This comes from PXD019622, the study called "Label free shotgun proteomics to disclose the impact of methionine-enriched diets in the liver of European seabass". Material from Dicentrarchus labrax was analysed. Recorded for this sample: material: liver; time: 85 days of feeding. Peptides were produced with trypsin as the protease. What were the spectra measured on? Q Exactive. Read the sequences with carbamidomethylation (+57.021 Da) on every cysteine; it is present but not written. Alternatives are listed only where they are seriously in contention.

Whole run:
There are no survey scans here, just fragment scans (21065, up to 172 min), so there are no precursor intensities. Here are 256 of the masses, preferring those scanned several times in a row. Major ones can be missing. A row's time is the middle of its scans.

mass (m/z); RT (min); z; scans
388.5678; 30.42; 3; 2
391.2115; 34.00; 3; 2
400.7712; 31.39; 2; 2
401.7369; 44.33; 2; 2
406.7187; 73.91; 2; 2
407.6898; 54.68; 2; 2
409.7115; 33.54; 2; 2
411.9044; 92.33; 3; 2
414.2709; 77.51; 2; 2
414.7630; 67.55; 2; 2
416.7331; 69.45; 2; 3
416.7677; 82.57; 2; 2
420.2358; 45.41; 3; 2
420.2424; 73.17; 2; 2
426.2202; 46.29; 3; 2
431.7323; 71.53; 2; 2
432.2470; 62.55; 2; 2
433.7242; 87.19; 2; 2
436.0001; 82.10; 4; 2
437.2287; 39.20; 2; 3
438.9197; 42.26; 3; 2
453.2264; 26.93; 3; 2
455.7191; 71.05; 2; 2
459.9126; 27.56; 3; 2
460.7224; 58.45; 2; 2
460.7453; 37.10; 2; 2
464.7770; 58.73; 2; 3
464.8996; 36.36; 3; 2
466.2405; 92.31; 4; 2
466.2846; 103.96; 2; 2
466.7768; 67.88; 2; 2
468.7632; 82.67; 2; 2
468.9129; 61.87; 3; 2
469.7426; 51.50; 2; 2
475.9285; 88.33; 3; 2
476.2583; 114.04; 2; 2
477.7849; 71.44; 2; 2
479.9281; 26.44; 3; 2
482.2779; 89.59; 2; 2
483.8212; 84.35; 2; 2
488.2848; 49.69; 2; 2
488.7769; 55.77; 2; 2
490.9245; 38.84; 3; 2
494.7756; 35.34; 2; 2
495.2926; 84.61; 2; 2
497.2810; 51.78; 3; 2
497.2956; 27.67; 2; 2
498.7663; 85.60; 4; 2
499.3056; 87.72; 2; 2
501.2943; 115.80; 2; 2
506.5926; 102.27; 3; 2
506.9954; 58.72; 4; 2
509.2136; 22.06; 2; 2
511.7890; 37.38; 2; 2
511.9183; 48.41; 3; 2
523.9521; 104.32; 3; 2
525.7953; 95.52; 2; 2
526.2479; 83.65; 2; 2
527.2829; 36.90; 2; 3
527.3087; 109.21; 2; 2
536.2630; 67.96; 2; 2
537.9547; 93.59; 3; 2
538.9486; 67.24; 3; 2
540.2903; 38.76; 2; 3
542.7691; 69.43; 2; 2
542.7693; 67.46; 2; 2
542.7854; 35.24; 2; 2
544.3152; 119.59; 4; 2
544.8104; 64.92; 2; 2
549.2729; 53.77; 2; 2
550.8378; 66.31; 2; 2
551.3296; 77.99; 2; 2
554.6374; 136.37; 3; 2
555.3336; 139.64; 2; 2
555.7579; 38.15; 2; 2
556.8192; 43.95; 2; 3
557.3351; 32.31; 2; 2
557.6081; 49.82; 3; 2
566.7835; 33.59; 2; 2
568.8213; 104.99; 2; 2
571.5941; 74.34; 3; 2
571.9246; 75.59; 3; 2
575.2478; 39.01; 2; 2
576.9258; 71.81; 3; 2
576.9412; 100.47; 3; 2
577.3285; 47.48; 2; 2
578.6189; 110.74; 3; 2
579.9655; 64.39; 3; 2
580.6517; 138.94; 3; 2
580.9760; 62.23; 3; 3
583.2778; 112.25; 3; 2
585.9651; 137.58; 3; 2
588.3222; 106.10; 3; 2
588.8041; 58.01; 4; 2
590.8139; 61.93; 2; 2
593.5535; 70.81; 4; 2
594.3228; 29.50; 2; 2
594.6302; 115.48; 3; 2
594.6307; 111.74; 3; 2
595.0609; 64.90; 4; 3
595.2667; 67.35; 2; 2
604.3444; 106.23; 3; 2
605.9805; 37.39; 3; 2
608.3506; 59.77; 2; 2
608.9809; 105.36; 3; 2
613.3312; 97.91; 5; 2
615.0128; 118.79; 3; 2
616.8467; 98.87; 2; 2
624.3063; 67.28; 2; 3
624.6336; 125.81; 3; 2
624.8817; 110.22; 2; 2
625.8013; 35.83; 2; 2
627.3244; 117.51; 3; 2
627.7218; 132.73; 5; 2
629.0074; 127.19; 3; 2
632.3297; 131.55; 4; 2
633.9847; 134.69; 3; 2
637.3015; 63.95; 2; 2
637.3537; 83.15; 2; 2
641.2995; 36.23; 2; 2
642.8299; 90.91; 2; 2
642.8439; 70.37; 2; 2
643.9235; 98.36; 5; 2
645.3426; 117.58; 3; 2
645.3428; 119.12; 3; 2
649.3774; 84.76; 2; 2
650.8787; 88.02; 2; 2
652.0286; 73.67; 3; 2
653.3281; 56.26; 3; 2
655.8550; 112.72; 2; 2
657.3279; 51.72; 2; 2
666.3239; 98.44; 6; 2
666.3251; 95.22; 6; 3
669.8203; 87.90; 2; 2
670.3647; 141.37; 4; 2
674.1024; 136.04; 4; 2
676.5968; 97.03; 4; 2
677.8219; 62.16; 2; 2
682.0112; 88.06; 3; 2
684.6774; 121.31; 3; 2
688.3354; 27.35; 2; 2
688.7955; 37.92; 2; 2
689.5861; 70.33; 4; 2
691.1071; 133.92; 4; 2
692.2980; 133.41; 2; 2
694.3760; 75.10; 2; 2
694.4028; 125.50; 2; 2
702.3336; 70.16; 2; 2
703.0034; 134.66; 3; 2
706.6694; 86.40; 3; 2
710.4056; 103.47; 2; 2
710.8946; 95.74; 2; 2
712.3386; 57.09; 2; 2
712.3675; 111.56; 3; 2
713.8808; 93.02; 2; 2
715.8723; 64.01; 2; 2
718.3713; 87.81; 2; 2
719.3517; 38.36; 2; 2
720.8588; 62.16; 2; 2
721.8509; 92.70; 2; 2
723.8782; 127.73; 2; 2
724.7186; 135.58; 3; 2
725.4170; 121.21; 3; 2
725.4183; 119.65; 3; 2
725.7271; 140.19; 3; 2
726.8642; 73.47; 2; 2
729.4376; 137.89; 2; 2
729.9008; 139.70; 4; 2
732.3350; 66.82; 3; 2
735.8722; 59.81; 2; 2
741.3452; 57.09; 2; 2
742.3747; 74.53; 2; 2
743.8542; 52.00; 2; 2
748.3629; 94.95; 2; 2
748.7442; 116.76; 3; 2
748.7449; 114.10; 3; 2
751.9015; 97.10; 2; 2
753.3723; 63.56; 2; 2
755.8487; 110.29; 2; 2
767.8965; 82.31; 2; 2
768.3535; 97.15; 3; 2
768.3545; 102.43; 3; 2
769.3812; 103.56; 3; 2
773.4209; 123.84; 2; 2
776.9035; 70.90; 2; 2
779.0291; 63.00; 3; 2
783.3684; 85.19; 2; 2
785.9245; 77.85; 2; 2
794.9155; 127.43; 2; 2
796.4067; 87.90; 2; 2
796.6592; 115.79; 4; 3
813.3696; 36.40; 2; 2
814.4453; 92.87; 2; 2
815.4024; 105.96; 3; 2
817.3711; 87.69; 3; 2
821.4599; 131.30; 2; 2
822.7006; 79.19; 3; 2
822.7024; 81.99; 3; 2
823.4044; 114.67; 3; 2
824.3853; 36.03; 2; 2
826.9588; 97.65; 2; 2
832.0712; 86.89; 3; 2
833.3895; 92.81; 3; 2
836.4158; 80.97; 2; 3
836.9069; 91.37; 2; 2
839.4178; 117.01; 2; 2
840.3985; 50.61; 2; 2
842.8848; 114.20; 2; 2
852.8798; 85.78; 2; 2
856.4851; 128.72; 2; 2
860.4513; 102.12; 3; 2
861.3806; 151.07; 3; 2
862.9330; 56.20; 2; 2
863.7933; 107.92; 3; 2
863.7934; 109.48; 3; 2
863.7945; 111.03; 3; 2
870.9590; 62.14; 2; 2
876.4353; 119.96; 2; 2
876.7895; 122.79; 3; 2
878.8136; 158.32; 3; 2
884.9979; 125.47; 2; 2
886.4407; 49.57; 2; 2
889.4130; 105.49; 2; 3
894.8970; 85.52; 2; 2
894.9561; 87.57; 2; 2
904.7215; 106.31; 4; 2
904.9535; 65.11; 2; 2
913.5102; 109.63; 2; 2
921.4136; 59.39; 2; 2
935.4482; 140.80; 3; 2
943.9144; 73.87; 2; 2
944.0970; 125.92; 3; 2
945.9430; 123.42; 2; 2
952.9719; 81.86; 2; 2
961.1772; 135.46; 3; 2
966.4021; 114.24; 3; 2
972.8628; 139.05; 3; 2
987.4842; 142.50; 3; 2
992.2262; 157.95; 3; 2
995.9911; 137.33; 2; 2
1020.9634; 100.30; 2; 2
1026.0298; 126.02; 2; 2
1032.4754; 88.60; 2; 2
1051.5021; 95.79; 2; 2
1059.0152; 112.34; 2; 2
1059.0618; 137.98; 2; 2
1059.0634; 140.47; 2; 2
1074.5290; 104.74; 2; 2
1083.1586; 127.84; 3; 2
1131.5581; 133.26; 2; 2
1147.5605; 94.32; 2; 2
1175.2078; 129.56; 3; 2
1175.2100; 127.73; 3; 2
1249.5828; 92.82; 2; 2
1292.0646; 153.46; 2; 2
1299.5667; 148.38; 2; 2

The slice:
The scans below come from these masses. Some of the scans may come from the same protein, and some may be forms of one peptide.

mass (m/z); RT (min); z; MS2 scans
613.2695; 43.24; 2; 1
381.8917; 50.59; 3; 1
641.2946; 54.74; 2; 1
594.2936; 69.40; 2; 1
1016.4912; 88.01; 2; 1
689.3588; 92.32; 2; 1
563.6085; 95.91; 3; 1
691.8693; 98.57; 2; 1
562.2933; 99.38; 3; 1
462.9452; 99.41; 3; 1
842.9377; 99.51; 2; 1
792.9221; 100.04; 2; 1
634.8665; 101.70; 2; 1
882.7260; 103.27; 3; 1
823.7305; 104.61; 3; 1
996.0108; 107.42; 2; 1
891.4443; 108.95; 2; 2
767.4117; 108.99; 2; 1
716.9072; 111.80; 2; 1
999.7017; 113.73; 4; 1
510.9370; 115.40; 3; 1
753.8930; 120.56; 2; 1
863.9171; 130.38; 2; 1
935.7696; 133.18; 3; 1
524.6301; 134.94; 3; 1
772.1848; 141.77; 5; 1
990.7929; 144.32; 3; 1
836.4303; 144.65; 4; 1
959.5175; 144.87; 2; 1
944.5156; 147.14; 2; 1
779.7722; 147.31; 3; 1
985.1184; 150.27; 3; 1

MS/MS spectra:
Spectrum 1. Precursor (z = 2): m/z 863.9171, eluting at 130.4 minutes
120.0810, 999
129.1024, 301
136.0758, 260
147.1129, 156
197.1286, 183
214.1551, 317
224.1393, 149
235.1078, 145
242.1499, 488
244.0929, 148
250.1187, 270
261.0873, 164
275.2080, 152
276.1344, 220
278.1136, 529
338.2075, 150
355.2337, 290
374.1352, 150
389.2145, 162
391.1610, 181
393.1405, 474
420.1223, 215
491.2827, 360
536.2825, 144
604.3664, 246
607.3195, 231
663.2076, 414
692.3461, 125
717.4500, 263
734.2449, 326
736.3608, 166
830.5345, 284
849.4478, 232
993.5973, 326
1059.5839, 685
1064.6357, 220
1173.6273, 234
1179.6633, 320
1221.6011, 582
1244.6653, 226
Fragment matches: {"y1": 147.11, "y6": 692.35, "y11": 1221.60, "b2": 278.11, "b3": 393.14, "y1-H2O": 129.10, "b2-NH3": 261.09, "a2": 250.12, "imm F": 120.08, "imm Y": 136.08}
Sequences that fit: {"NYDLPGDFLSEELSK": 0.90}

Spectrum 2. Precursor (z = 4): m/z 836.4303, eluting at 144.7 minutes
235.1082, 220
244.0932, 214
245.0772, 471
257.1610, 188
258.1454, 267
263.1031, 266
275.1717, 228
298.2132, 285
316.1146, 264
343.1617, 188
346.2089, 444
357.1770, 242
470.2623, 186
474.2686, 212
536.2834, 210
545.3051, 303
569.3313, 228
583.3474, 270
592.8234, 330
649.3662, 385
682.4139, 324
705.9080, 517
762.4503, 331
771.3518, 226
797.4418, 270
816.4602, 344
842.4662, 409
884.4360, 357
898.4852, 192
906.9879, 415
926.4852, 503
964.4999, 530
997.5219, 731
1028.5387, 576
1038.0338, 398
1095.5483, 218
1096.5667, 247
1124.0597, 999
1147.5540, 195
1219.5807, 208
Fragment matches: {"y2": 275.17, "y3": 346.21, "y4": 474.27, "y5": 545.31, "y8": 816.46, "y10": 1028.54, "y11++": 592.82, "y12++": 649.37, "y13++": 705.91, "y14++": 762.45, "y15++": 842.47, "y16++": 906.99, "y17++": 964.50, "y18++": 1038.03, "y19++": 1095.55, "y20++": 1124.06, "b5": 583.35, "b6": 682.41, "b7": 797.44, "b8": 926.49, "b9": 997.52, "y2-H2O": 257.16, "y2-NH3": 258.15, "a8": 898.49, "internal DF-CO": 235.11, "internal DQ": 244.09, "internal DE": 245.08, "internal DF": 263.10, "internal DEA": 316.11, "internal DQV": 343.16, "internal LDQ": 357.18, "internal LLDQ": 470.26}
Sequences that fit: {"ILLDQVDEAVGDFDECILLRPDSALAQAQK": 0.99}

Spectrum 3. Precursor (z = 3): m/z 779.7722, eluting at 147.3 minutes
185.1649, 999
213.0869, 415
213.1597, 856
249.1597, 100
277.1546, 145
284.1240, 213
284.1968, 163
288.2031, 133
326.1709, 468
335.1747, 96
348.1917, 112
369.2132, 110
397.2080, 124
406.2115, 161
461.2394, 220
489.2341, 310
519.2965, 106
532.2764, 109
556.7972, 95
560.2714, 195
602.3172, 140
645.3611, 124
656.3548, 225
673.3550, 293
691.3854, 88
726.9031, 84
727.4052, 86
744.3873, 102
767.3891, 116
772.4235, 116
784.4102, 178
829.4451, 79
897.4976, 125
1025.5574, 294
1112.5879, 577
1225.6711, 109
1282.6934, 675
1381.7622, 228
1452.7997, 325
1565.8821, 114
Fragment matches: {"y3": 335.17, "y4": 406.21, "y5": 519.30, "y6": 656.35, "y7": 784.41, "y8": 897.50, "y10": 1025.56, "y11": 1112.59, "y11++": 556.80, "y12": 1225.67, "y13": 1282.69, "y14": 1381.76, "y14++": 691.39, "y15": 1452.80, "y15++": 726.90, "y16": 1565.88, "b2": 213.16, "b3": 284.20, "b7": 772.42, "y7-NH3": 767.39, "a2": 185.16, "internal PD": 213.09, "internal LY-CO": 249.16, "internal LY": 277.15, "internal APD": 284.12, "internal PDL": 326.17, "internal YIA": 348.19, "internal APDL": 397.21, "internal PDLY": 489.23, "internal PDLYI": 602.32, "internal PDLYIA": 673.36, "y15++ 13C": 727.41}
Sequences that fit: {"IVAPDLYIAVGISGAIQHLAGMK": 0.99}

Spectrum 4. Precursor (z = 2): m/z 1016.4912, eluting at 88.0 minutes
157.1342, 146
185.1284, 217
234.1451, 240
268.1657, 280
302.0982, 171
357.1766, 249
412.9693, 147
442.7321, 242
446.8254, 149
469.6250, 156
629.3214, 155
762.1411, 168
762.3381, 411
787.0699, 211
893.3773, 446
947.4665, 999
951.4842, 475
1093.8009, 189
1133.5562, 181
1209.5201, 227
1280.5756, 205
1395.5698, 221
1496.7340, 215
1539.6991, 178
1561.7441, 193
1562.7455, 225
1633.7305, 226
Fragment matches: {"y2": 234.15, "y9": 947.47, "y10": 1133.56, "y14": 1633.73, "b2": 185.13, "b3-H2O": 268.17, "a2": 157.13}
Sequences that fit: {"LATIEDQQWPADESTLSK": 0.90}

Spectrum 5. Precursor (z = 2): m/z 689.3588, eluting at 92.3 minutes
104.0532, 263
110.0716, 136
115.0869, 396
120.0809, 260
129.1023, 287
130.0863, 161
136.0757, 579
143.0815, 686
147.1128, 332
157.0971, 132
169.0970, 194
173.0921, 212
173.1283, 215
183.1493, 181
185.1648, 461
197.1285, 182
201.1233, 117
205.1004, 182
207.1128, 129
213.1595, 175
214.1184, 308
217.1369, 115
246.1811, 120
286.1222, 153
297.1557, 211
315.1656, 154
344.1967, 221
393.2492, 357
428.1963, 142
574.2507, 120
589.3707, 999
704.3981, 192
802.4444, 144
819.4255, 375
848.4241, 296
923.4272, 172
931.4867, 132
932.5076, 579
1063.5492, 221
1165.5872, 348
Fragment matches: {"y1": 147.11, "y2": 246.18, "y3": 393.25, "y5": 589.37, "y6": 704.40, "y7": 819.43, "y8": 932.51, "y9": 1063.55, "b2": 143.08, "b3": 214.12, "b4": 315.17, "y1-H2O": 129.10, "y1-NH3": 130.09, "b4-H2O": 297.16, "b5-H2O": 428.20, "a2": 115.09, "internal AT": 173.09, "internal PV": 197.13, "internal PVF": 344.20, "imm M": 104.05, "imm F": 120.08}
Sequences that fit: {"AAATMLDDPVFVK": 0.99}

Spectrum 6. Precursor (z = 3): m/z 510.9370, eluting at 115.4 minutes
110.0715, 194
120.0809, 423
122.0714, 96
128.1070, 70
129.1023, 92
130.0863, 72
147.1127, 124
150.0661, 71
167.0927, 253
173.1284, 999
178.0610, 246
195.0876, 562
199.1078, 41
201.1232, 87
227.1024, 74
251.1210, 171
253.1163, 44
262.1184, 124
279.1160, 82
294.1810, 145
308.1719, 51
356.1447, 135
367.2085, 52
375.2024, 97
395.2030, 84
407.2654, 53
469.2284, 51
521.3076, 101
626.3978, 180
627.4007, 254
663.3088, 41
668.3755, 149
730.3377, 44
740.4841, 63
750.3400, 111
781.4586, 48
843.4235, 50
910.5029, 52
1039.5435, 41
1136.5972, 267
Fragment matches: {"y1": 147.11, "y2": 294.18, "y3": 407.27, "y4": 521.31, "y5": 668.38, "y6": 781.46, "y7": 910.50, "y8": 1039.54, "y9": 1136.60, "b2": 201.12, "b4": 395.20, "b7": 750.34, "y1-H2O": 129.10, "y1-NH3": 130.09, "a2": 173.13, "a4": 367.21, "internal GH-CO": 167.09, "internal GH": 195.09, "internal PE-CO": 199.11, "internal PE": 227.10, "internal FN": 262.12, "internal LGH": 308.17, "internal PEE": 356.14, "internal IFN": 375.20, "internal PEEI": 469.23, "internal PEEIFN": 730.34, "imm H": 110.07, "imm F": 120.08}
Sequences that fit: {"SLGHPEEIFNLFK": 0.99}

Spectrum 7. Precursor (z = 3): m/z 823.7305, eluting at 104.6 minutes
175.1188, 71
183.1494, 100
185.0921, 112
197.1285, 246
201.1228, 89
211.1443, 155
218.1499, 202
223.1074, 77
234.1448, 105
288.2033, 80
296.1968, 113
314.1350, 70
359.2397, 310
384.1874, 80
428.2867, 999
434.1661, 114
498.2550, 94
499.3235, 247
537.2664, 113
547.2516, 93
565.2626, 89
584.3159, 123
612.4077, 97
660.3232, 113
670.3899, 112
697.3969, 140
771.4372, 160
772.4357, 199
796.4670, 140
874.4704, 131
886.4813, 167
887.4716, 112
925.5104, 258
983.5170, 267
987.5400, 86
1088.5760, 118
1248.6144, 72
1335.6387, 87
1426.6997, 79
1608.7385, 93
Fragment matches: none
Sequences that fit: none found

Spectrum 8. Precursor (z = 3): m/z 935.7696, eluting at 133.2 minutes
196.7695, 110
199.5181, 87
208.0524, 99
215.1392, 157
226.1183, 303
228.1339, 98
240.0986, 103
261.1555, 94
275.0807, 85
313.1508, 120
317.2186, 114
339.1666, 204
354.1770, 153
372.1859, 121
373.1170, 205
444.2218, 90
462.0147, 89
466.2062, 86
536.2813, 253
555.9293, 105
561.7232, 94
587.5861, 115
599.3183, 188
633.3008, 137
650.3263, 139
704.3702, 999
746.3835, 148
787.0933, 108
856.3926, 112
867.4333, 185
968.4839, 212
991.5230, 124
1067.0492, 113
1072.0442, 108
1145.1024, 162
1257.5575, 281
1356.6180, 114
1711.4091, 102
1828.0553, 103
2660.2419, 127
Fragment matches: {"y2": 261.16, "y4": 536.28, "y6": 704.37, "y7": 867.43, "y8": 968.48, "y10": 1257.56, "y11": 1356.62, "b4": 466.21, "b6": 650.33, "y3-NH3": 372.19, "b6-NH3": 633.30, "b7-NH3": 746.38, "internal PQ": 226.12, "internal NL": 228.13, "internal SPQ": 313.15, "internal PQQ": 354.18, "internal PAFQ": 444.22}
Sequences that fit: {"FFGNLAIMDSPQQVCETYPAFQNK": 0.90}

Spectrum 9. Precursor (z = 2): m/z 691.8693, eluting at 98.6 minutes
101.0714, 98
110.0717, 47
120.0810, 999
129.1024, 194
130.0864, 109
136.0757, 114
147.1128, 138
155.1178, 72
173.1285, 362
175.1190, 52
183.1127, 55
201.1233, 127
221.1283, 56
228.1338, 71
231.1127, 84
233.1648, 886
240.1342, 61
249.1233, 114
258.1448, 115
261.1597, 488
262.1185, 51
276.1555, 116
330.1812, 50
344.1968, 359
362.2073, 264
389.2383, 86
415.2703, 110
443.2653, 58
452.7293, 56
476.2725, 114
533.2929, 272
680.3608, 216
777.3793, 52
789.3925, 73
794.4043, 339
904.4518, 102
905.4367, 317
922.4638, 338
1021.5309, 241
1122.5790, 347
Fragment matches: {"y1": 147.11, "y2": 276.16, "y3": 389.24, "y4": 476.27, "y5": 533.29, "y6": 680.36, "y7": 794.40, "y8": 922.46, "y9": 1021.53, "y10": 1122.58, "b2": 261.16, "b3": 362.21, "y1-H2O": 129.10, "y1-NH3": 130.09, "y2-H2O": 258.14, "y7-NH3": 777.38, "y8-H2O": 904.45, "y8-NH3": 905.44, "y8-H2O++": 452.73, "b3-H2O": 344.20, "b4-H2O": 443.27, "a2": 233.16, "internal TV-CO": 173.13, "internal TV-H2O": 183.11, "internal TV": 201.12, "internal FT-CO": 221.13, "internal VQ": 228.13, "internal FT-H2O": 231.11, "internal FT": 249.12, "internal NF": 262.12, "imm Q": 101.07, "imm F": 120.08}
Sequences that fit: {"LFTVQNFGSLEK": 0.99}

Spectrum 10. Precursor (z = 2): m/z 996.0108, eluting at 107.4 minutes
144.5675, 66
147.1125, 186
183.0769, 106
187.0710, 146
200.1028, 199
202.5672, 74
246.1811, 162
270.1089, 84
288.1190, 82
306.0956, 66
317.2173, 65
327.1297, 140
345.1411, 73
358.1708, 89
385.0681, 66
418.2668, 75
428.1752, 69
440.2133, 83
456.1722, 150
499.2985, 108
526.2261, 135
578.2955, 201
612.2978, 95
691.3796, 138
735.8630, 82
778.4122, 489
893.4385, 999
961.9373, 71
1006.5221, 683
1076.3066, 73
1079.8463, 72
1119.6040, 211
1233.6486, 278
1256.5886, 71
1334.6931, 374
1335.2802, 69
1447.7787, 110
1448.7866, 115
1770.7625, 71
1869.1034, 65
Fragment matches: none
Sequences that fit: none found

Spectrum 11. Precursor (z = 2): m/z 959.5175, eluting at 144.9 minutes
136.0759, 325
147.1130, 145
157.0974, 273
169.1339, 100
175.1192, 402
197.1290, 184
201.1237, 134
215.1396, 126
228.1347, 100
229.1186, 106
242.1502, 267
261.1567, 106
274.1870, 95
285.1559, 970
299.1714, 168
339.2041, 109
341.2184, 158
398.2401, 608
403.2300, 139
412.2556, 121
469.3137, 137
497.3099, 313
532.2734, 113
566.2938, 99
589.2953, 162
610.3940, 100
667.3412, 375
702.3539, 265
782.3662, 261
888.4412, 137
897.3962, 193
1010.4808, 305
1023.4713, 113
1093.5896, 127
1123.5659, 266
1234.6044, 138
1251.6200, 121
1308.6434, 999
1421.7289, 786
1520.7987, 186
Fragment matches: {"y1": 175.12, "y3": 403.23, "y4": 566.29, "y5": 667.34, "y6": 782.37, "y7": 897.40, "y8": 1010.48, "y9": 1123.57, "y10": 1251.62, "y11": 1308.64, "y12": 1421.73, "y13": 1520.80, "b2": 157.10, "b3": 285.16, "b4": 398.24, "b5": 497.31, "b6": 610.39, "y10-NH3": 1234.60, "a5": 469.31, "internal ID-CO": 201.12, "internal VQ": 228.13, "internal ID": 229.12, "internal QL": 242.15, "internal LGQ": 299.17, "internal VQL": 341.22, "internal LGQL": 412.26, "imm Y": 136.08}
Sequences that fit: {"GVQLVLGQLIDDTYLDR": 0.99}

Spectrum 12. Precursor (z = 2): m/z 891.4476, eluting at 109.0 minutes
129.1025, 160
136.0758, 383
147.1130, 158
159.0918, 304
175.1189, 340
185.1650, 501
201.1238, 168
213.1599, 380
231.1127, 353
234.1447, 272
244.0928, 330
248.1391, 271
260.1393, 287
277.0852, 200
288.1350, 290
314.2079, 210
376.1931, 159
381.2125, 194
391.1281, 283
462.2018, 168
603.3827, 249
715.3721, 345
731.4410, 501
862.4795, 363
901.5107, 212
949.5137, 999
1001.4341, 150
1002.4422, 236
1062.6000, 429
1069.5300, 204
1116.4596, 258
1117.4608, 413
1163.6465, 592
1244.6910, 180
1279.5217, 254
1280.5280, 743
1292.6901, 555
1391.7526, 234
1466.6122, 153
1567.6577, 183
Fragment matches: none
Sequences that fit: no peptide assigned

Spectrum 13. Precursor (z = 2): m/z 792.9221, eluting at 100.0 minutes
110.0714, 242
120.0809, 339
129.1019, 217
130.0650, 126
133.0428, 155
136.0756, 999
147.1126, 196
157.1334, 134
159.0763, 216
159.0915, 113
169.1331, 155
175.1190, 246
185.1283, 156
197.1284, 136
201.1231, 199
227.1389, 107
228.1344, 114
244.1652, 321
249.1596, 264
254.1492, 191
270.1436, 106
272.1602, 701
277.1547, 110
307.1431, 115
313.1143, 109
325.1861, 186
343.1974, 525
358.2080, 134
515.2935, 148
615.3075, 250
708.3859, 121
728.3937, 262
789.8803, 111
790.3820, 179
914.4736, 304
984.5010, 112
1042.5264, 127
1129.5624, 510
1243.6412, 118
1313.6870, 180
Fragment matches: {"y1": 147.11, "y2": 244.17, "y3": 358.21, "y5": 615.31, "y6": 728.39, "y7": 914.47, "y8": 1042.53, "y9": 1129.56, "y11": 1313.69, "b2": 159.08, "b3": 272.16, "b4": 343.20, "y1-H2O": 129.10, "y2-NH3": 227.14, "b3-H2O": 254.15, "b4-H2O": 325.19, "internal AI-CO": 157.13, "internal AI": 185.13, "internal LS": 201.12, "imm W": 159.09}
Sequences that fit: {"SAIALSQWIQENPK": 0.99}

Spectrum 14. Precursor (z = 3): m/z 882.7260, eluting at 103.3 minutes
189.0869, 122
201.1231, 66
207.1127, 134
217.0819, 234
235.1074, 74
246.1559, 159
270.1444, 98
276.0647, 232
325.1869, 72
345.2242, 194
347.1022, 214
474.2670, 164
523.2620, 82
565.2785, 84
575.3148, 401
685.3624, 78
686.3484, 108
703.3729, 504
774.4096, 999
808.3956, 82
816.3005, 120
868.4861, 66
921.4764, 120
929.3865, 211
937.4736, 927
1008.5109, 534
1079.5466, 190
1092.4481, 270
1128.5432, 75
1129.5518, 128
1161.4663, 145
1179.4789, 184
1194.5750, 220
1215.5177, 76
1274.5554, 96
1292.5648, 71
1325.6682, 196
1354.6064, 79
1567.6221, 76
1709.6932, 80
Fragment matches: {"y2": 246.16, "y3": 345.22, "y4": 474.27, "y5": 575.31, "y6": 703.37, "y7": 774.41, "y8": 937.47, "y9": 1008.51, "y10": 1079.55, "y11": 1194.58, "y12": 1354.61, "b2": 217.08, "b7": 816.30, "b8": 929.39, "b9": 1092.45, "b10": 1179.48, "b11": 1292.56, "b13": 1567.62, "b15": 1709.69, "y6-H2O": 685.36, "y6-NH3": 686.35, "b10-H2O": 1161.47, "b11-H2O": 1274.56, "a2": 189.09, "internal SL": 201.12, "internal AY-CO": 207.11, "internal AY": 235.11, "internal CD": 276.06, "internal CDA": 347.10}
Sequences that fit: {"SEMEMAHLYSLCDAAYAQTEVAR": 0.99}

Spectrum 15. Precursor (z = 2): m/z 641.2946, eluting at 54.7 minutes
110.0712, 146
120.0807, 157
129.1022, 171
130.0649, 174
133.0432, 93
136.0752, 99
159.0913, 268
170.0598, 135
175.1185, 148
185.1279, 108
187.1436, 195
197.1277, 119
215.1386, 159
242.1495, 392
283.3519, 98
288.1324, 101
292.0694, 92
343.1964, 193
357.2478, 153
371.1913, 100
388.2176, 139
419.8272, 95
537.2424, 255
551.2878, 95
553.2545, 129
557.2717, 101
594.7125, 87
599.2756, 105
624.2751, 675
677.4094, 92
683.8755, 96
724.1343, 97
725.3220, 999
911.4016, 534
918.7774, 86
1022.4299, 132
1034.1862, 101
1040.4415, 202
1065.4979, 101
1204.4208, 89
Fragment matches: {"y1": 175.12, "y4": 537.24, "y5": 624.28, "y6": 725.32, "y7": 911.40, "y8": 1040.44, "b3": 242.15, "b4": 371.19, "b5": 557.27, "y8-H2O": 1022.43, "a4": 343.20, "internal WT": 288.13, "imm C(cam)": 133.04, "imm W": 159.09}
Sequences that fit: {"AGLEWTSTCTR": 0.90}

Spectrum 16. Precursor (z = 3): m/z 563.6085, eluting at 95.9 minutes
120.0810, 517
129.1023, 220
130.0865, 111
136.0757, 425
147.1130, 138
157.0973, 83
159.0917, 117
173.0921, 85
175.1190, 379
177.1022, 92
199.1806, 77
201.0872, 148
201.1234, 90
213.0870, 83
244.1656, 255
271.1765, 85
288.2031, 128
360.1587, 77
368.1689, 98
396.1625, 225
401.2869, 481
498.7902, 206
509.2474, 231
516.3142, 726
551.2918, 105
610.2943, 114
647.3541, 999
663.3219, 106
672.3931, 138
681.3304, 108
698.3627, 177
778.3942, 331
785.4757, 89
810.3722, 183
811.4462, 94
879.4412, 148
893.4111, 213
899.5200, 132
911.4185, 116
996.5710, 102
Fragment matches: {"y1": 175.12, "y2": 288.20, "y3": 401.29, "y4": 516.31, "y5": 647.35, "y6": 778.39, "y7": 879.44, "b4": 396.16, "b5": 509.25, "b6": 610.29, "b7": 681.33, "b8": 810.37, "b9": 911.42, "y2-NH3": 271.18, "b7-H2O": 663.32, "b9-H2O": 893.41, "a4": 368.17, "internal TA": 173.09, "internal AE": 201.09, "internal MDI": 360.16}
Sequences that fit: {"SNGHITAETMMDILR": 0.99}

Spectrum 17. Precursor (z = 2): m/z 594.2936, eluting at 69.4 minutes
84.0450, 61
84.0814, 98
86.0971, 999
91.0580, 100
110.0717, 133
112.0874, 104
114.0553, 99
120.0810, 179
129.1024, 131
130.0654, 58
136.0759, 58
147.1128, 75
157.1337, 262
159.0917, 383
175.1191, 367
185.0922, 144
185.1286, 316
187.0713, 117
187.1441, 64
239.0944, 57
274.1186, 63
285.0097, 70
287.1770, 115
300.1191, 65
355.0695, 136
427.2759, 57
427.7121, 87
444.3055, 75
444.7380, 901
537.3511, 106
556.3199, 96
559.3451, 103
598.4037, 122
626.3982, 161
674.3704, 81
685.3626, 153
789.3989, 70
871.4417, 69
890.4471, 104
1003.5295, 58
Fragment matches: {"y1": 175.12, "y3": 444.31, "y4++": 287.18, "y6++": 444.74, "b1": 114.06, "b2": 185.09, "b3": 300.12, "y3-NH3": 427.28, "y4-NH3": 556.32, "y5-NH3": 685.36, "y6-NH3": 871.44, "internal AD": 187.07, "imm E-H2O": 84.05, "imm L/I": 86.10, "imm R-NH3": 112.09, "imm W": 159.09}
Sequences that fit: {"(+42.01)-AADWEEIRR": 0.99}

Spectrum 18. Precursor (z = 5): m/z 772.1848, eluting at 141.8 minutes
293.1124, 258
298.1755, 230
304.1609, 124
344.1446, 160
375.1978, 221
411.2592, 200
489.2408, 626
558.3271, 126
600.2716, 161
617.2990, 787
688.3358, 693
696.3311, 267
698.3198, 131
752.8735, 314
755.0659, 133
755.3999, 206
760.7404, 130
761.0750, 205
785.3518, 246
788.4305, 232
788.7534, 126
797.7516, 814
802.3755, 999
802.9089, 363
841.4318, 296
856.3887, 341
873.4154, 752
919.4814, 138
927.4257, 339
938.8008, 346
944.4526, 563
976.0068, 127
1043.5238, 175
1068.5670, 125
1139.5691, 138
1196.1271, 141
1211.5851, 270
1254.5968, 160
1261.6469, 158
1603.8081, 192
Fragment matches: {"y2": 304.16, "y3": 375.20, "y4": 489.24, "y5": 617.30, "y6": 688.34, "y7": 802.38, "y8": 873.42, "y9": 944.45, "y10": 1043.52, "b3": 298.18, "b4": 411.26, "b5": 558.33, "b10": 1139.57, "b11": 1254.60, "b12++": 696.33, "b13++": 752.87, "b14": 1603.81, "b17++": 976.01, "b20+++": 755.07, "b21++": 1196.13, "b21+++": 797.75, "b22++": 1261.65, "b22+++": 841.43, "b24+++": 938.80, "y5-NH3": 600.27, "y7-NH3": 785.35, "y8-NH3": 856.39, "y9-NH3": 927.43, "internal YE": 293.11, "b20+++ 13C": 755.40}
Sequences that fit: {"SPILFLHSEDDHLVPIHIAQQMYEVAANAQNAER": 0.99}

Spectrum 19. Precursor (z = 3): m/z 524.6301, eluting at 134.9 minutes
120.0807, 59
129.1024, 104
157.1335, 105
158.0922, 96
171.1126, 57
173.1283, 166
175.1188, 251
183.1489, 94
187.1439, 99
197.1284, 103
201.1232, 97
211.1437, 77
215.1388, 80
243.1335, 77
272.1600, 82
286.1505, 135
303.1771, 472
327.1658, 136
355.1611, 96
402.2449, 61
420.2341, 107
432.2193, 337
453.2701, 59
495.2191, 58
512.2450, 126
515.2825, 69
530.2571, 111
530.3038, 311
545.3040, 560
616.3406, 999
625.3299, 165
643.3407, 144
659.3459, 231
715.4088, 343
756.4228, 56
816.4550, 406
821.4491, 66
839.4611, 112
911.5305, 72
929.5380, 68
Fragment matches: {"y1": 175.12, "y3": 303.18, "y4": 432.22, "y5": 545.30, "y6": 616.34, "y7": 715.41, "y8": 816.46, "y9": 929.54, "b6": 530.26, "b7": 643.34, "b8": 756.42, "y1-NH3": 158.09, "y3-NH3": 286.15, "y9-H2O": 911.53, "b4-NH3": 355.16, "b6-H2O": 512.25, "b7-H2O": 625.33, "b9-H2O": 839.46, "internal VA": 171.11, "internal TV-CO": 173.13, "internal LT-CO": 187.14, "internal LT-H2O": 197.13, "internal TV": 201.12, "internal LT": 215.14, "internal LE": 243.13, "internal SAL": 272.16}
Sequences that fit: {"QSGVSALLTVALEGAR": 0.99}

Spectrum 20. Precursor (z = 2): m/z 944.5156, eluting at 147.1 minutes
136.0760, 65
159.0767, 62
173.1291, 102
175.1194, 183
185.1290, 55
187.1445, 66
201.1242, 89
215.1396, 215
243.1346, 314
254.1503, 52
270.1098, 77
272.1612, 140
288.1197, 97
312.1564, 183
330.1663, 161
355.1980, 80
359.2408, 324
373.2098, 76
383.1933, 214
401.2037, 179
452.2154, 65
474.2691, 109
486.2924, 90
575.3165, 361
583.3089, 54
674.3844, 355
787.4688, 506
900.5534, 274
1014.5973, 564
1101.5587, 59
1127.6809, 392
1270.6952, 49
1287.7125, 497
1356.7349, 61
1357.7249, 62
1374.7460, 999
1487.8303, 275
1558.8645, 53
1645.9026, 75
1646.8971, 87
Fragment matches: {"y1": 175.12, "y3": 359.24, "y4": 474.27, "y5": 575.32, "y6": 674.38, "y7": 787.47, "y8": 900.55, "y9": 1014.60, "y10": 1127.68, "y11": 1287.71, "y12": 1374.75, "y13": 1487.83, "y14": 1558.86, "y15": 1645.90, "b2": 243.13, "b3": 330.17, "b4": 401.20, "b10": 1101.56, "y11-NH3": 1270.70, "y12-H2O": 1356.73, "y12-NH3": 1357.72, "b3-H2O": 312.16, "b4-H2O": 383.19, "b6-H2O": 583.31, "a2": 215.14, "a4": 373.21, "internal SA": 159.08, "internal LS-CO": 173.13, "internal AL": 185.13, "internal LS": 201.12, "internal SAL-H2O": 254.15, "internal ESA-H2O": 270.11, "internal SAL": 272.16, "internal ESA": 288.12, "y15 13C": 1646.90}
Sequences that fit: {"LESALSCLNLLVTDALR": 0.99}

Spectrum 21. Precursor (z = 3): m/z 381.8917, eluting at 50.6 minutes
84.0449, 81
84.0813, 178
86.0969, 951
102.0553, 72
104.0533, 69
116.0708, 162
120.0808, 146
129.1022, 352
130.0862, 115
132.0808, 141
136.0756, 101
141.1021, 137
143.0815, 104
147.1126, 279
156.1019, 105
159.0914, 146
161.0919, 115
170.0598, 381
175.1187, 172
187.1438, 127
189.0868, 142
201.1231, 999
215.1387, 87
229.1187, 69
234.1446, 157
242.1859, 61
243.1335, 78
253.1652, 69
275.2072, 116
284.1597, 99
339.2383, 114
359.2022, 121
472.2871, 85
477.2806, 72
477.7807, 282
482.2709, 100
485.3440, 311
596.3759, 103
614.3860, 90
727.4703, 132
Fragment matches: {"y1": 147.11, "y2": 275.21, "y4": 485.34, "y5": 614.39, "y6": 727.47, "b2": 229.12, "y1-H2O": 129.10, "y1-NH3": 130.09, "y5-H2O": 596.38, "a2": 201.12, "internal ST-CO": 161.09, "internal TL-CO": 187.14, "internal ST": 189.09, "internal TL": 215.14, "internal LK": 242.19, "internal LE": 243.13, "internal PLK": 339.24, "imm E-H2O": 84.04, "imm K-NH3": 84.08, "imm L/I": 86.10, "imm E": 102.06}
Sequences that fit: {"DISTLEPLKK": 0.99}

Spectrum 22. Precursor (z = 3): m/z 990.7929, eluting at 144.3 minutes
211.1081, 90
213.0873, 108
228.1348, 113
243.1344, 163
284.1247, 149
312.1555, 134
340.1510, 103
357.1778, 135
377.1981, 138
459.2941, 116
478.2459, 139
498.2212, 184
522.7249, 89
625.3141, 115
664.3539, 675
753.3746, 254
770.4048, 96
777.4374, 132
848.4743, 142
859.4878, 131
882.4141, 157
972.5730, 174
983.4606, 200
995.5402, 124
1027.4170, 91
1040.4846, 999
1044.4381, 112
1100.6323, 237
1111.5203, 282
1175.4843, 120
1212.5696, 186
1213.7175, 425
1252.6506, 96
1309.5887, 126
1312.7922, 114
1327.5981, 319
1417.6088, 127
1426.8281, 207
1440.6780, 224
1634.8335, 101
Fragment matches: {"y3": 377.20, "y4": 478.25, "y5": 625.31, "y6": 753.37, "y7": 882.41, "y8": 983.46, "y9": 1040.48, "y10": 1111.52, "y11": 1212.57, "y12": 1327.60, "y13": 1440.68, "b2": 228.13, "b3": 357.18, "b9": 1044.44, "b10": 1175.48, "b12": 1417.61, "y12-H2O": 1309.59, "b2-NH3": 211.11, "b3-NH3": 340.15, "b9-NH3": 1027.42, "internal LE": 243.13}
Sequences that fit: {"QVEVDGQQCMLEILDTAGTEQFTAMR": 0.99}

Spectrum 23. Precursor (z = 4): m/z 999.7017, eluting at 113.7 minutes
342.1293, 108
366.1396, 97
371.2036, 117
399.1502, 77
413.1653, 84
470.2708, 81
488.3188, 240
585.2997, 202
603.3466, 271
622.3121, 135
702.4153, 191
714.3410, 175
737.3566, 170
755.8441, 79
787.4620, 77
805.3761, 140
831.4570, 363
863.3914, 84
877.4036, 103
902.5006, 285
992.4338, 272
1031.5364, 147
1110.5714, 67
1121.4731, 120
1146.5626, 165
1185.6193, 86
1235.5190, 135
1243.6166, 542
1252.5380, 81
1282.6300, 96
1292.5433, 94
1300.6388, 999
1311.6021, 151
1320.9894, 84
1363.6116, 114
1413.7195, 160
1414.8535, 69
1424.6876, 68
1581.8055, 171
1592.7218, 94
Fragment matches: {"y4": 488.32, "y5": 603.35, "y6": 702.42, "y7": 831.46, "y8": 902.50, "y9": 1031.54, "y10": 1146.56, "y11": 1243.62, "y11++": 622.31, "y12": 1300.64, "y13": 1413.72, "b3": 371.20, "b4": 470.27, "b5": 585.30, "b6": 714.34, "b7": 877.40, "b8": 992.43, "b9": 1121.47, "b10": 1235.52, "b11": 1363.61, "b12++": 755.84, "b13++": 805.38, "y12-H2O": 1282.63, "b13-NH3": 1592.72, "internal PDE": 342.13, "internal GPDE": 399.15, "internal PDEA": 413.17}
Sequences that fit: {"RVDVDEYDENKFVDEEDGGENQLGPDEAEVDSLIR": 0.99}

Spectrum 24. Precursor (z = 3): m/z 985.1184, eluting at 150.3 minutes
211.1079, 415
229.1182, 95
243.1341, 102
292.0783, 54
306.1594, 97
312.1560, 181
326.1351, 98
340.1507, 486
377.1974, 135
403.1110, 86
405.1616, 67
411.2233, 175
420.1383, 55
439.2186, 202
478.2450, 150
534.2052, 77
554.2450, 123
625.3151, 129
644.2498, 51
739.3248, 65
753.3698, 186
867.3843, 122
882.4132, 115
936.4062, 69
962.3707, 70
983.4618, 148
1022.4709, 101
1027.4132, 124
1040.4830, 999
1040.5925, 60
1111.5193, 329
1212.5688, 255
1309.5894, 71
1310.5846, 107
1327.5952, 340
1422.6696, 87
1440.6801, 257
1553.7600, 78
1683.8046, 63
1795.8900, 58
Compared with scan 22, this peptide measures about 17.02 Da lighter. The peaks in common include that scan's y6, y7, y8, y9, y10, y11, y12 and y13. Moved by the same mass: scan 22's b2 to 211.11, b3 to 340.15, b9 to 1027.41.
Fragment matches: {"y2": 306.16, "y3": 377.20, "y4": 478.25, "y5": 625.32, "y6": 753.37, "y7": 882.41, "y8": 983.46, "y9": 1040.48, "y10": 1111.52, "y11": 1212.57, "y12": 1327.60, "y13": 1440.68, "y14": 1553.76, "y16": 1795.89, "b2": 211.11, "b3": 340.15, "b4": 439.22, "b5": 554.25, "b7": 739.32, "b8": 867.38, "b9": 1027.41, "y9-H2O": 1022.47, "y12-H2O": 1309.59, "y13-H2O": 1422.67, "a3": 312.16, "a4": 411.22, "internal VE": 229.12, "internal LE": 243.13, "internal CM": 292.08, "internal CML": 405.16, "internal QCM": 420.14, "internal CMLE": 534.21, "y12-H2O 13C": 1310.58}
Sequences that fit: {"(-17.03)-QVEVDGQQCMLEILDTAGTEQFTAMR": 0.99}

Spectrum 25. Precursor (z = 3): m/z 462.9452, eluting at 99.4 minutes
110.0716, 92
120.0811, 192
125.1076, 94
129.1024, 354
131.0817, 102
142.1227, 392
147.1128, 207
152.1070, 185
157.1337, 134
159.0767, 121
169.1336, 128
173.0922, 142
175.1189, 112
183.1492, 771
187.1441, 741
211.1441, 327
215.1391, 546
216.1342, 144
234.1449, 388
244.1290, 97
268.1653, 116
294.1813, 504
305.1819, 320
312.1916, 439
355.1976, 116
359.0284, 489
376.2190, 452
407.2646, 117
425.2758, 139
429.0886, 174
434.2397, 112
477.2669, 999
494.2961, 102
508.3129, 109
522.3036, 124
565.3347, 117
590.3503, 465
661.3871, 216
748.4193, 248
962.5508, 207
Fragment matches: {"y1": 147.11, "y2": 234.14, "y3": 305.18, "y4": 376.22, "y5": 477.27, "y6": 590.35, "y7": 661.39, "y8": 748.42, "y10": 962.55, "b2": 215.14, "b3": 312.19, "b4": 425.28, "y1-H2O": 129.10, "y2-H2O": 216.13, "b3-H2O": 294.18, "b4-H2O": 407.26, "b5-H2O": 508.31, "a2": 187.14, "internal SA-CO": 131.08, "internal SA": 159.08, "internal TA": 173.09, "internal PI-CO": 183.15, "internal PI": 211.14, "internal TAA": 244.13}
Sequences that fit: {"LTPITLSAITAASK": 0.99}

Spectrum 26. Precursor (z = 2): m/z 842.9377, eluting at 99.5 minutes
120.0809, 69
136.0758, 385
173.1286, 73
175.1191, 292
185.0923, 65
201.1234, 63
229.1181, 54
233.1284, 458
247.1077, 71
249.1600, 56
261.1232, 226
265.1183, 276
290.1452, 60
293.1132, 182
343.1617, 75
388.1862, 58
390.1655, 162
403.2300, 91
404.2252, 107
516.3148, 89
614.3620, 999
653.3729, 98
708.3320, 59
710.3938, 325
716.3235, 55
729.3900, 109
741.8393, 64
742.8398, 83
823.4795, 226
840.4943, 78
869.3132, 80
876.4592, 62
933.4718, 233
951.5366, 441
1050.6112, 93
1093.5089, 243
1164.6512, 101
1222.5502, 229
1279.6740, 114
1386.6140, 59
Fragment matches: {"y1": 175.12, "y2": 290.15, "y3": 403.23, "y4": 516.31, "y5": 653.37, "y6": 710.39, "y7": 823.48, "y8": 951.54, "y9": 1050.61, "y10": 1164.65, "y11": 1279.67, "b2": 293.11, "b3-H2O": 388.19, "b6-H2O": 716.32, "a2": 265.12, "internal LD": 229.12, "internal LDN": 343.16, "imm Y": 136.08}
Sequences that fit: {"EYLDNVQLGHILDR": 0.99}
Probable co-eluting peptide: LSPYECGFDPLGTAR, charge 2, m/z 841.90; its peaks: b2 201.12, y4 404.23, y6 614.36, y7 729.39, y8 876.46, y10 1093.51, y11 1222.55

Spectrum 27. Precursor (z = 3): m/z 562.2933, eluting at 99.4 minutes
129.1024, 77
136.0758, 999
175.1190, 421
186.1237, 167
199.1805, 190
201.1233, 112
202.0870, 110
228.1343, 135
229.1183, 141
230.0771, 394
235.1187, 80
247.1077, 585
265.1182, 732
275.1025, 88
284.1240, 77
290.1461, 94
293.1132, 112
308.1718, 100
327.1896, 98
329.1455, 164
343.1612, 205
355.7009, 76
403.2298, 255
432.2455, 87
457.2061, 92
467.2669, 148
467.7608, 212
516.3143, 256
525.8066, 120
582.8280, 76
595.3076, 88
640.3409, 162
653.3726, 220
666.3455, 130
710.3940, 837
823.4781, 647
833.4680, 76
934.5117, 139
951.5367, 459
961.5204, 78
Same neutral mass as scan 26, at another charge and at about the same time. The peaks in common include that scan's y1, y2, y3, y4, y5, y6, y7 and y8.
Fragment matches: {"y1": 175.12, "y2": 290.15, "y3": 403.23, "y4": 516.31, "y5": 653.37, "y5++": 327.19, "y6": 710.39, "y6++": 355.70, "y7": 823.48, "y8": 951.54, "y9++": 525.81, "y10++": 582.83, "y11++": 640.34, "b2": 293.11, "y8-NH3": 934.51, "y8-H2O++": 467.27, "y8-NH3++": 467.76, "b2-H2O": 275.10, "a2": 265.12, "internal LD-CO": 201.12, "internal VQ": 228.13, "internal LD": 229.12, "internal DN": 230.08, "internal LGH": 308.17, "internal DNV": 329.15, "internal LDN": 343.16, "internal DNVQ": 457.21, "imm Y": 136.08}
Sequences that fit: {"EYLDNVQLGHILDR": 0.99}

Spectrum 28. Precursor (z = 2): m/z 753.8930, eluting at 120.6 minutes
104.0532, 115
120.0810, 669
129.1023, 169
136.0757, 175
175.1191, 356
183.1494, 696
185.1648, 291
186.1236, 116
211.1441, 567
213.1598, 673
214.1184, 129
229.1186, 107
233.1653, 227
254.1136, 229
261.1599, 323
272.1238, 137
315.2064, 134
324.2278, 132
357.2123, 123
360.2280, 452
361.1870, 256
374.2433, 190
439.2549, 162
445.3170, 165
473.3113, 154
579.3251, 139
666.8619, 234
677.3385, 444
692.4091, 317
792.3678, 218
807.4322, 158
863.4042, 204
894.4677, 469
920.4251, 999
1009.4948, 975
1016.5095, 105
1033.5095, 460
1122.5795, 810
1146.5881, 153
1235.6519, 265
Fragment matches: {"y1": 175.12, "y5": 579.33, "y6": 692.41, "y7": 807.43, "y8": 894.47, "y9": 1009.49, "y10": 1122.58, "y11": 1235.65, "y12++": 666.86, "b3": 272.12, "b3-H2O": 254.11, "internal PLL": 324.23, "internal PLLD": 439.25, "imm F": 120.08}
Sequences that fit: {"SSPLLDSDLSFGLR": 0.99}
Probable co-eluting peptide: VLFLLGADAGCITR, charge 2, m/z 753.41; its peaks: b2 213.16, b3 360.23, b4 473.31, y6 677.34, y7 792.37, y8 863.40, y9 920.43, y10 1033.51, y11 1146.59

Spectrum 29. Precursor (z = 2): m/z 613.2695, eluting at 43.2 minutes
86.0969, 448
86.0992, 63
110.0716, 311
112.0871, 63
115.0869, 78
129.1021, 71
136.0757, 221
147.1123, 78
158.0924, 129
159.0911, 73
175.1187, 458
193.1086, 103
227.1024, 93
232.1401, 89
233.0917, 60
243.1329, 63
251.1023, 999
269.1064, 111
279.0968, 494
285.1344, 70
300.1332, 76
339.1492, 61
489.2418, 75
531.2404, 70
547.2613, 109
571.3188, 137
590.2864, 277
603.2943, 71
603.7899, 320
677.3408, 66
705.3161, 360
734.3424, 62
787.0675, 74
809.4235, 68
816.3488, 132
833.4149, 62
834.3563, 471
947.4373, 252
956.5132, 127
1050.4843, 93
Fragment matches: {"y1": 175.12, "y2": 232.14, "y4": 489.24, "y5": 590.29, "y6": 705.32, "y7": 834.36, "y8": 947.44, "b2": 279.10, "y1-NH3": 158.09, "y7-H2O": 816.35, "a2": 251.10, "internal LE": 243.13, "imm L/I": 86.10, "imm R-NH3": 112.09, "imm Y": 136.08}
Sequences that fit: {"DYLEDTQEGR": 0.99}

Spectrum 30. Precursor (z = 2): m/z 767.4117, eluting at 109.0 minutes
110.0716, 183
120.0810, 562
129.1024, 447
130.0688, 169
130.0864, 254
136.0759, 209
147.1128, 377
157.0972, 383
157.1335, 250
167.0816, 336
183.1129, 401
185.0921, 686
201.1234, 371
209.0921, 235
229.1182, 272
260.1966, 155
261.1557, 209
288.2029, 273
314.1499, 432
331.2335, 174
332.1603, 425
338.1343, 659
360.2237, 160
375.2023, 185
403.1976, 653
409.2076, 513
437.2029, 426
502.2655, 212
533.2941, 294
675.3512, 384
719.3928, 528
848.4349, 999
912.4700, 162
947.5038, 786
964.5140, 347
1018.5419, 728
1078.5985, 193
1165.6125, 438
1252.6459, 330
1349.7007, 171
Fragment matches: {"y1": 147.11, "y2": 260.20, "y3": 331.23, "y5": 533.29, "y7": 719.39, "y8": 848.43, "y9": 947.50, "y10": 1018.54, "y11": 1165.61, "y12": 1252.65, "y13": 1349.70, "y13++": 675.35, "y1-H2O": 129.10, "y1-NH3": 130.09, "a2": 157.13, "internal PS-CO": 157.10, "internal PS-H2O": 167.08, "internal PS": 185.09, "internal VE-CO": 201.12, "internal VE": 229.12, "internal PSF-H2O": 314.15, "internal PSF": 332.16, "internal APSF": 403.20, "internal PSFAV": 502.27, "imm F": 120.08}
Sequences that fit: {"IAPSFAVESVSDALK": 0.99}

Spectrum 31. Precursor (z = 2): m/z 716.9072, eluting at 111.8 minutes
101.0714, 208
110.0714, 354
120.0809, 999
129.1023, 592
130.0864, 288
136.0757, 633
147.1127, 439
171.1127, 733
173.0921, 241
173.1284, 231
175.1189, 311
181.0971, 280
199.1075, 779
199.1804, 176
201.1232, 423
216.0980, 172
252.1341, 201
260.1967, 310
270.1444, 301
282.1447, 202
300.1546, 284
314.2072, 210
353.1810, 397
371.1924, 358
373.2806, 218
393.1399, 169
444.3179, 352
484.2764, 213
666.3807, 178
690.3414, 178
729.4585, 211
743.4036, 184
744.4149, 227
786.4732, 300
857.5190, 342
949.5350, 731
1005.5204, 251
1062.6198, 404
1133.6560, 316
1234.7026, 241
Fragment matches: {"y1": 147.11, "y2": 260.20, "y3": 373.28, "y4": 444.32, "y7": 786.47, "y8": 949.54, "y9": 1062.62, "y10": 1133.66, "y11": 1234.70, "y12++": 666.38, "b2": 199.11, "b3": 300.15, "b4": 371.19, "b5": 484.28, "y1-H2O": 129.10, "y1-NH3": 130.09, "b2-H2O": 181.10, "b3-H2O": 282.14, "b4-H2O": 353.18, "a2": 171.11, "internal TA": 173.09, "internal PTA-H2O": 252.13, "internal PTA": 270.14, "internal YND": 393.14, "imm Y": 136.08}
Sequences that fit: {"TPTALYNDIALLK": 0.99}

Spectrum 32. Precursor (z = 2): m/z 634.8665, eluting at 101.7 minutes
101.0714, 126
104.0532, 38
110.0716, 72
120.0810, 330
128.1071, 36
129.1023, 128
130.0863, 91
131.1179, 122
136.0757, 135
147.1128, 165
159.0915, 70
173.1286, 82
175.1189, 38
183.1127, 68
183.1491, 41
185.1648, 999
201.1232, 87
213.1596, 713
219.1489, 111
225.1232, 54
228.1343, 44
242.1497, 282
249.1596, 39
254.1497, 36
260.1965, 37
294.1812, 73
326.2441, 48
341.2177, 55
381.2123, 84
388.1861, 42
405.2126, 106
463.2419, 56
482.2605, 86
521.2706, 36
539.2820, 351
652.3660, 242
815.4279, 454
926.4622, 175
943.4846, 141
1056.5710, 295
Fragment matches: {"y1": 147.11, "y2": 294.18, "y3": 381.21, "y4": 482.26, "y5": 539.28, "y6": 652.37, "y7": 815.43, "y8": 943.48, "y9": 1056.57, "b2": 213.16, "b3": 326.24, "y1-H2O": 129.10, "y1-NH3": 130.09, "y5-H2O": 521.27, "y8-NH3": 926.46, "y8-H2O++": 463.24, "a2": 185.16, "internal LQ": 242.15, "internal VLQ": 341.22, "internal LQY": 405.21, "imm Q": 101.07, "imm F": 120.08, "imm Y": 136.08}
Sequences that fit: {"IVLQYLGTSFK": 0.99}

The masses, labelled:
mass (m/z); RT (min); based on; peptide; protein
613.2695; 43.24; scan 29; DYLEDTQEGR; fdft1
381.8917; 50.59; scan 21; DISTLEPLKK; Acidic leucine-rich nuclear phosphoprotein 32 family member (A0A8C4E3Q3)
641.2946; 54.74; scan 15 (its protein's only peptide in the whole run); AGLEWTSTCTR; dpt (rests on one peptide)
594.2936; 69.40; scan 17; (+42.01)-AADWEEIRR; ufl1
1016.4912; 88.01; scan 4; LATIEDQQWPADESTLSK; arhgap1
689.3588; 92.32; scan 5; AAATMLDDPVFVK; UDP-glucuronosyltransferase (A0A8P4KNN2)
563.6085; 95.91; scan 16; SNGHITAETMMDILR; scrn3
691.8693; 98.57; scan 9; LFTVQNFGSLEK; Collagen type VI alpha 6 chain (A0A8P4GET1)
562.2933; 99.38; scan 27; EYLDNVQLGHILDR; abcd3a
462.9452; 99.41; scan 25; LTPITLSAITAASK; etfa
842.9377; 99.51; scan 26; EYLDNVQLGHILDR; abcd3a
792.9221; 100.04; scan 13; SAIALSQWIQENPK; ifih1
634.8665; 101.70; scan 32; IVLQYLGTSFK; pcca
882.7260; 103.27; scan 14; SEMEMAHLYSLCDAAYAQTEVAR; Mitochondrial import receptor subunit TOM70 (A0A8C4GQS6)
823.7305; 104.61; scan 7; unlabelled; -
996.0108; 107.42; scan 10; unlabelled; -
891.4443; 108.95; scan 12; unlabelled; -
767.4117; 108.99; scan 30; IAPSFAVESVSDALK; cps1
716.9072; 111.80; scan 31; TPTALYNDIALLK; trypsin (A0A8C4DH66)
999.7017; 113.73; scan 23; RVDVDEYDENKFVDEEDGGENQLGPDEAEVDSLIR; Actin-related protein 2/3 complex subunit 5 (A0A8C4D8L2)
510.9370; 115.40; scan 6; SLGHPEEIFNLFK; fdft1
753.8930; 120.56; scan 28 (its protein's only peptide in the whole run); SSPLLDSDLSFGLR; snta1 (rests on one peptide)
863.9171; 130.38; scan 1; NYDLPGDFLSEELSK; ufl1
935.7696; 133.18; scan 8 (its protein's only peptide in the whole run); FFGNLAIMDSPQQVCETYPAFQNK; 26S proteasome non-ATPase regulatory subunit 5 (A0A8C4DE72) (rests on one peptide)
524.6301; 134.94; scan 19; QSGVSALLTVALEGAR; Collagen type VI alpha 6 chain (A0A8P4GET1)
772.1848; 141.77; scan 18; SPILFLHSEDDHLVPIHIAQQMYEVAANAQNAER; si:ch211-117n7.7
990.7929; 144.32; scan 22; QVEVDGQQCMLEILDTAGTEQFTAMR; RAP1B
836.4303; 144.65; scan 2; ILLDQVDEAVGDFDECILLRPDSALAQAQK; Mitochondrial import receptor subunit TOM70 (A0A8C4GQS6)
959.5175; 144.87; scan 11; GVQLVLGQLIDDTYLDR; ufl1
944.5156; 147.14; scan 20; LESALSCLNLLVTDALR; fdft1
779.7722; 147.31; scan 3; IVAPDLYIAVGISGAIQHLAGMK; etfa
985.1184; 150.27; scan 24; (-17.03)-QVEVDGQQCMLEILDTAGTEQFTAMR; RAP1B

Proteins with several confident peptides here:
- Scans 1, 11 and 17: 3 peptides of E3 UFM1-protein ligase 1 (ufl1, A0A8C4GM53). These scans cover residues 2-10, 106-122 and 145-159 of its 797 residues.
- Scans 2 and 14: 2 peptides of Mitochondrial import receptor subunit TOM70 (A0A8C4GQS6). These scans cover residues 381-410 and 546-568 of its 577 residues.
- Scans 3 and 25: 2 peptides of Electron transfer flavoprotein subunit alpha (etfa, A0A8C4FC33). These scans cover residues 34-47 and 270-292 of its 332 residues.
- Scans 6, 20 and 29: 3 peptides of Squalene synthase (fdft1, A0A8C4F7X0). These scans cover residues 6-18, 219-228 and 252-268 of its 422 residues.
- Scans 9 and 19: 2 peptides of Collagen type VI alpha 6 chain (LOC127362922, A0A8P4GET1). These scans cover residues 1551-1562 and 1726-1741 of its 2779 residues.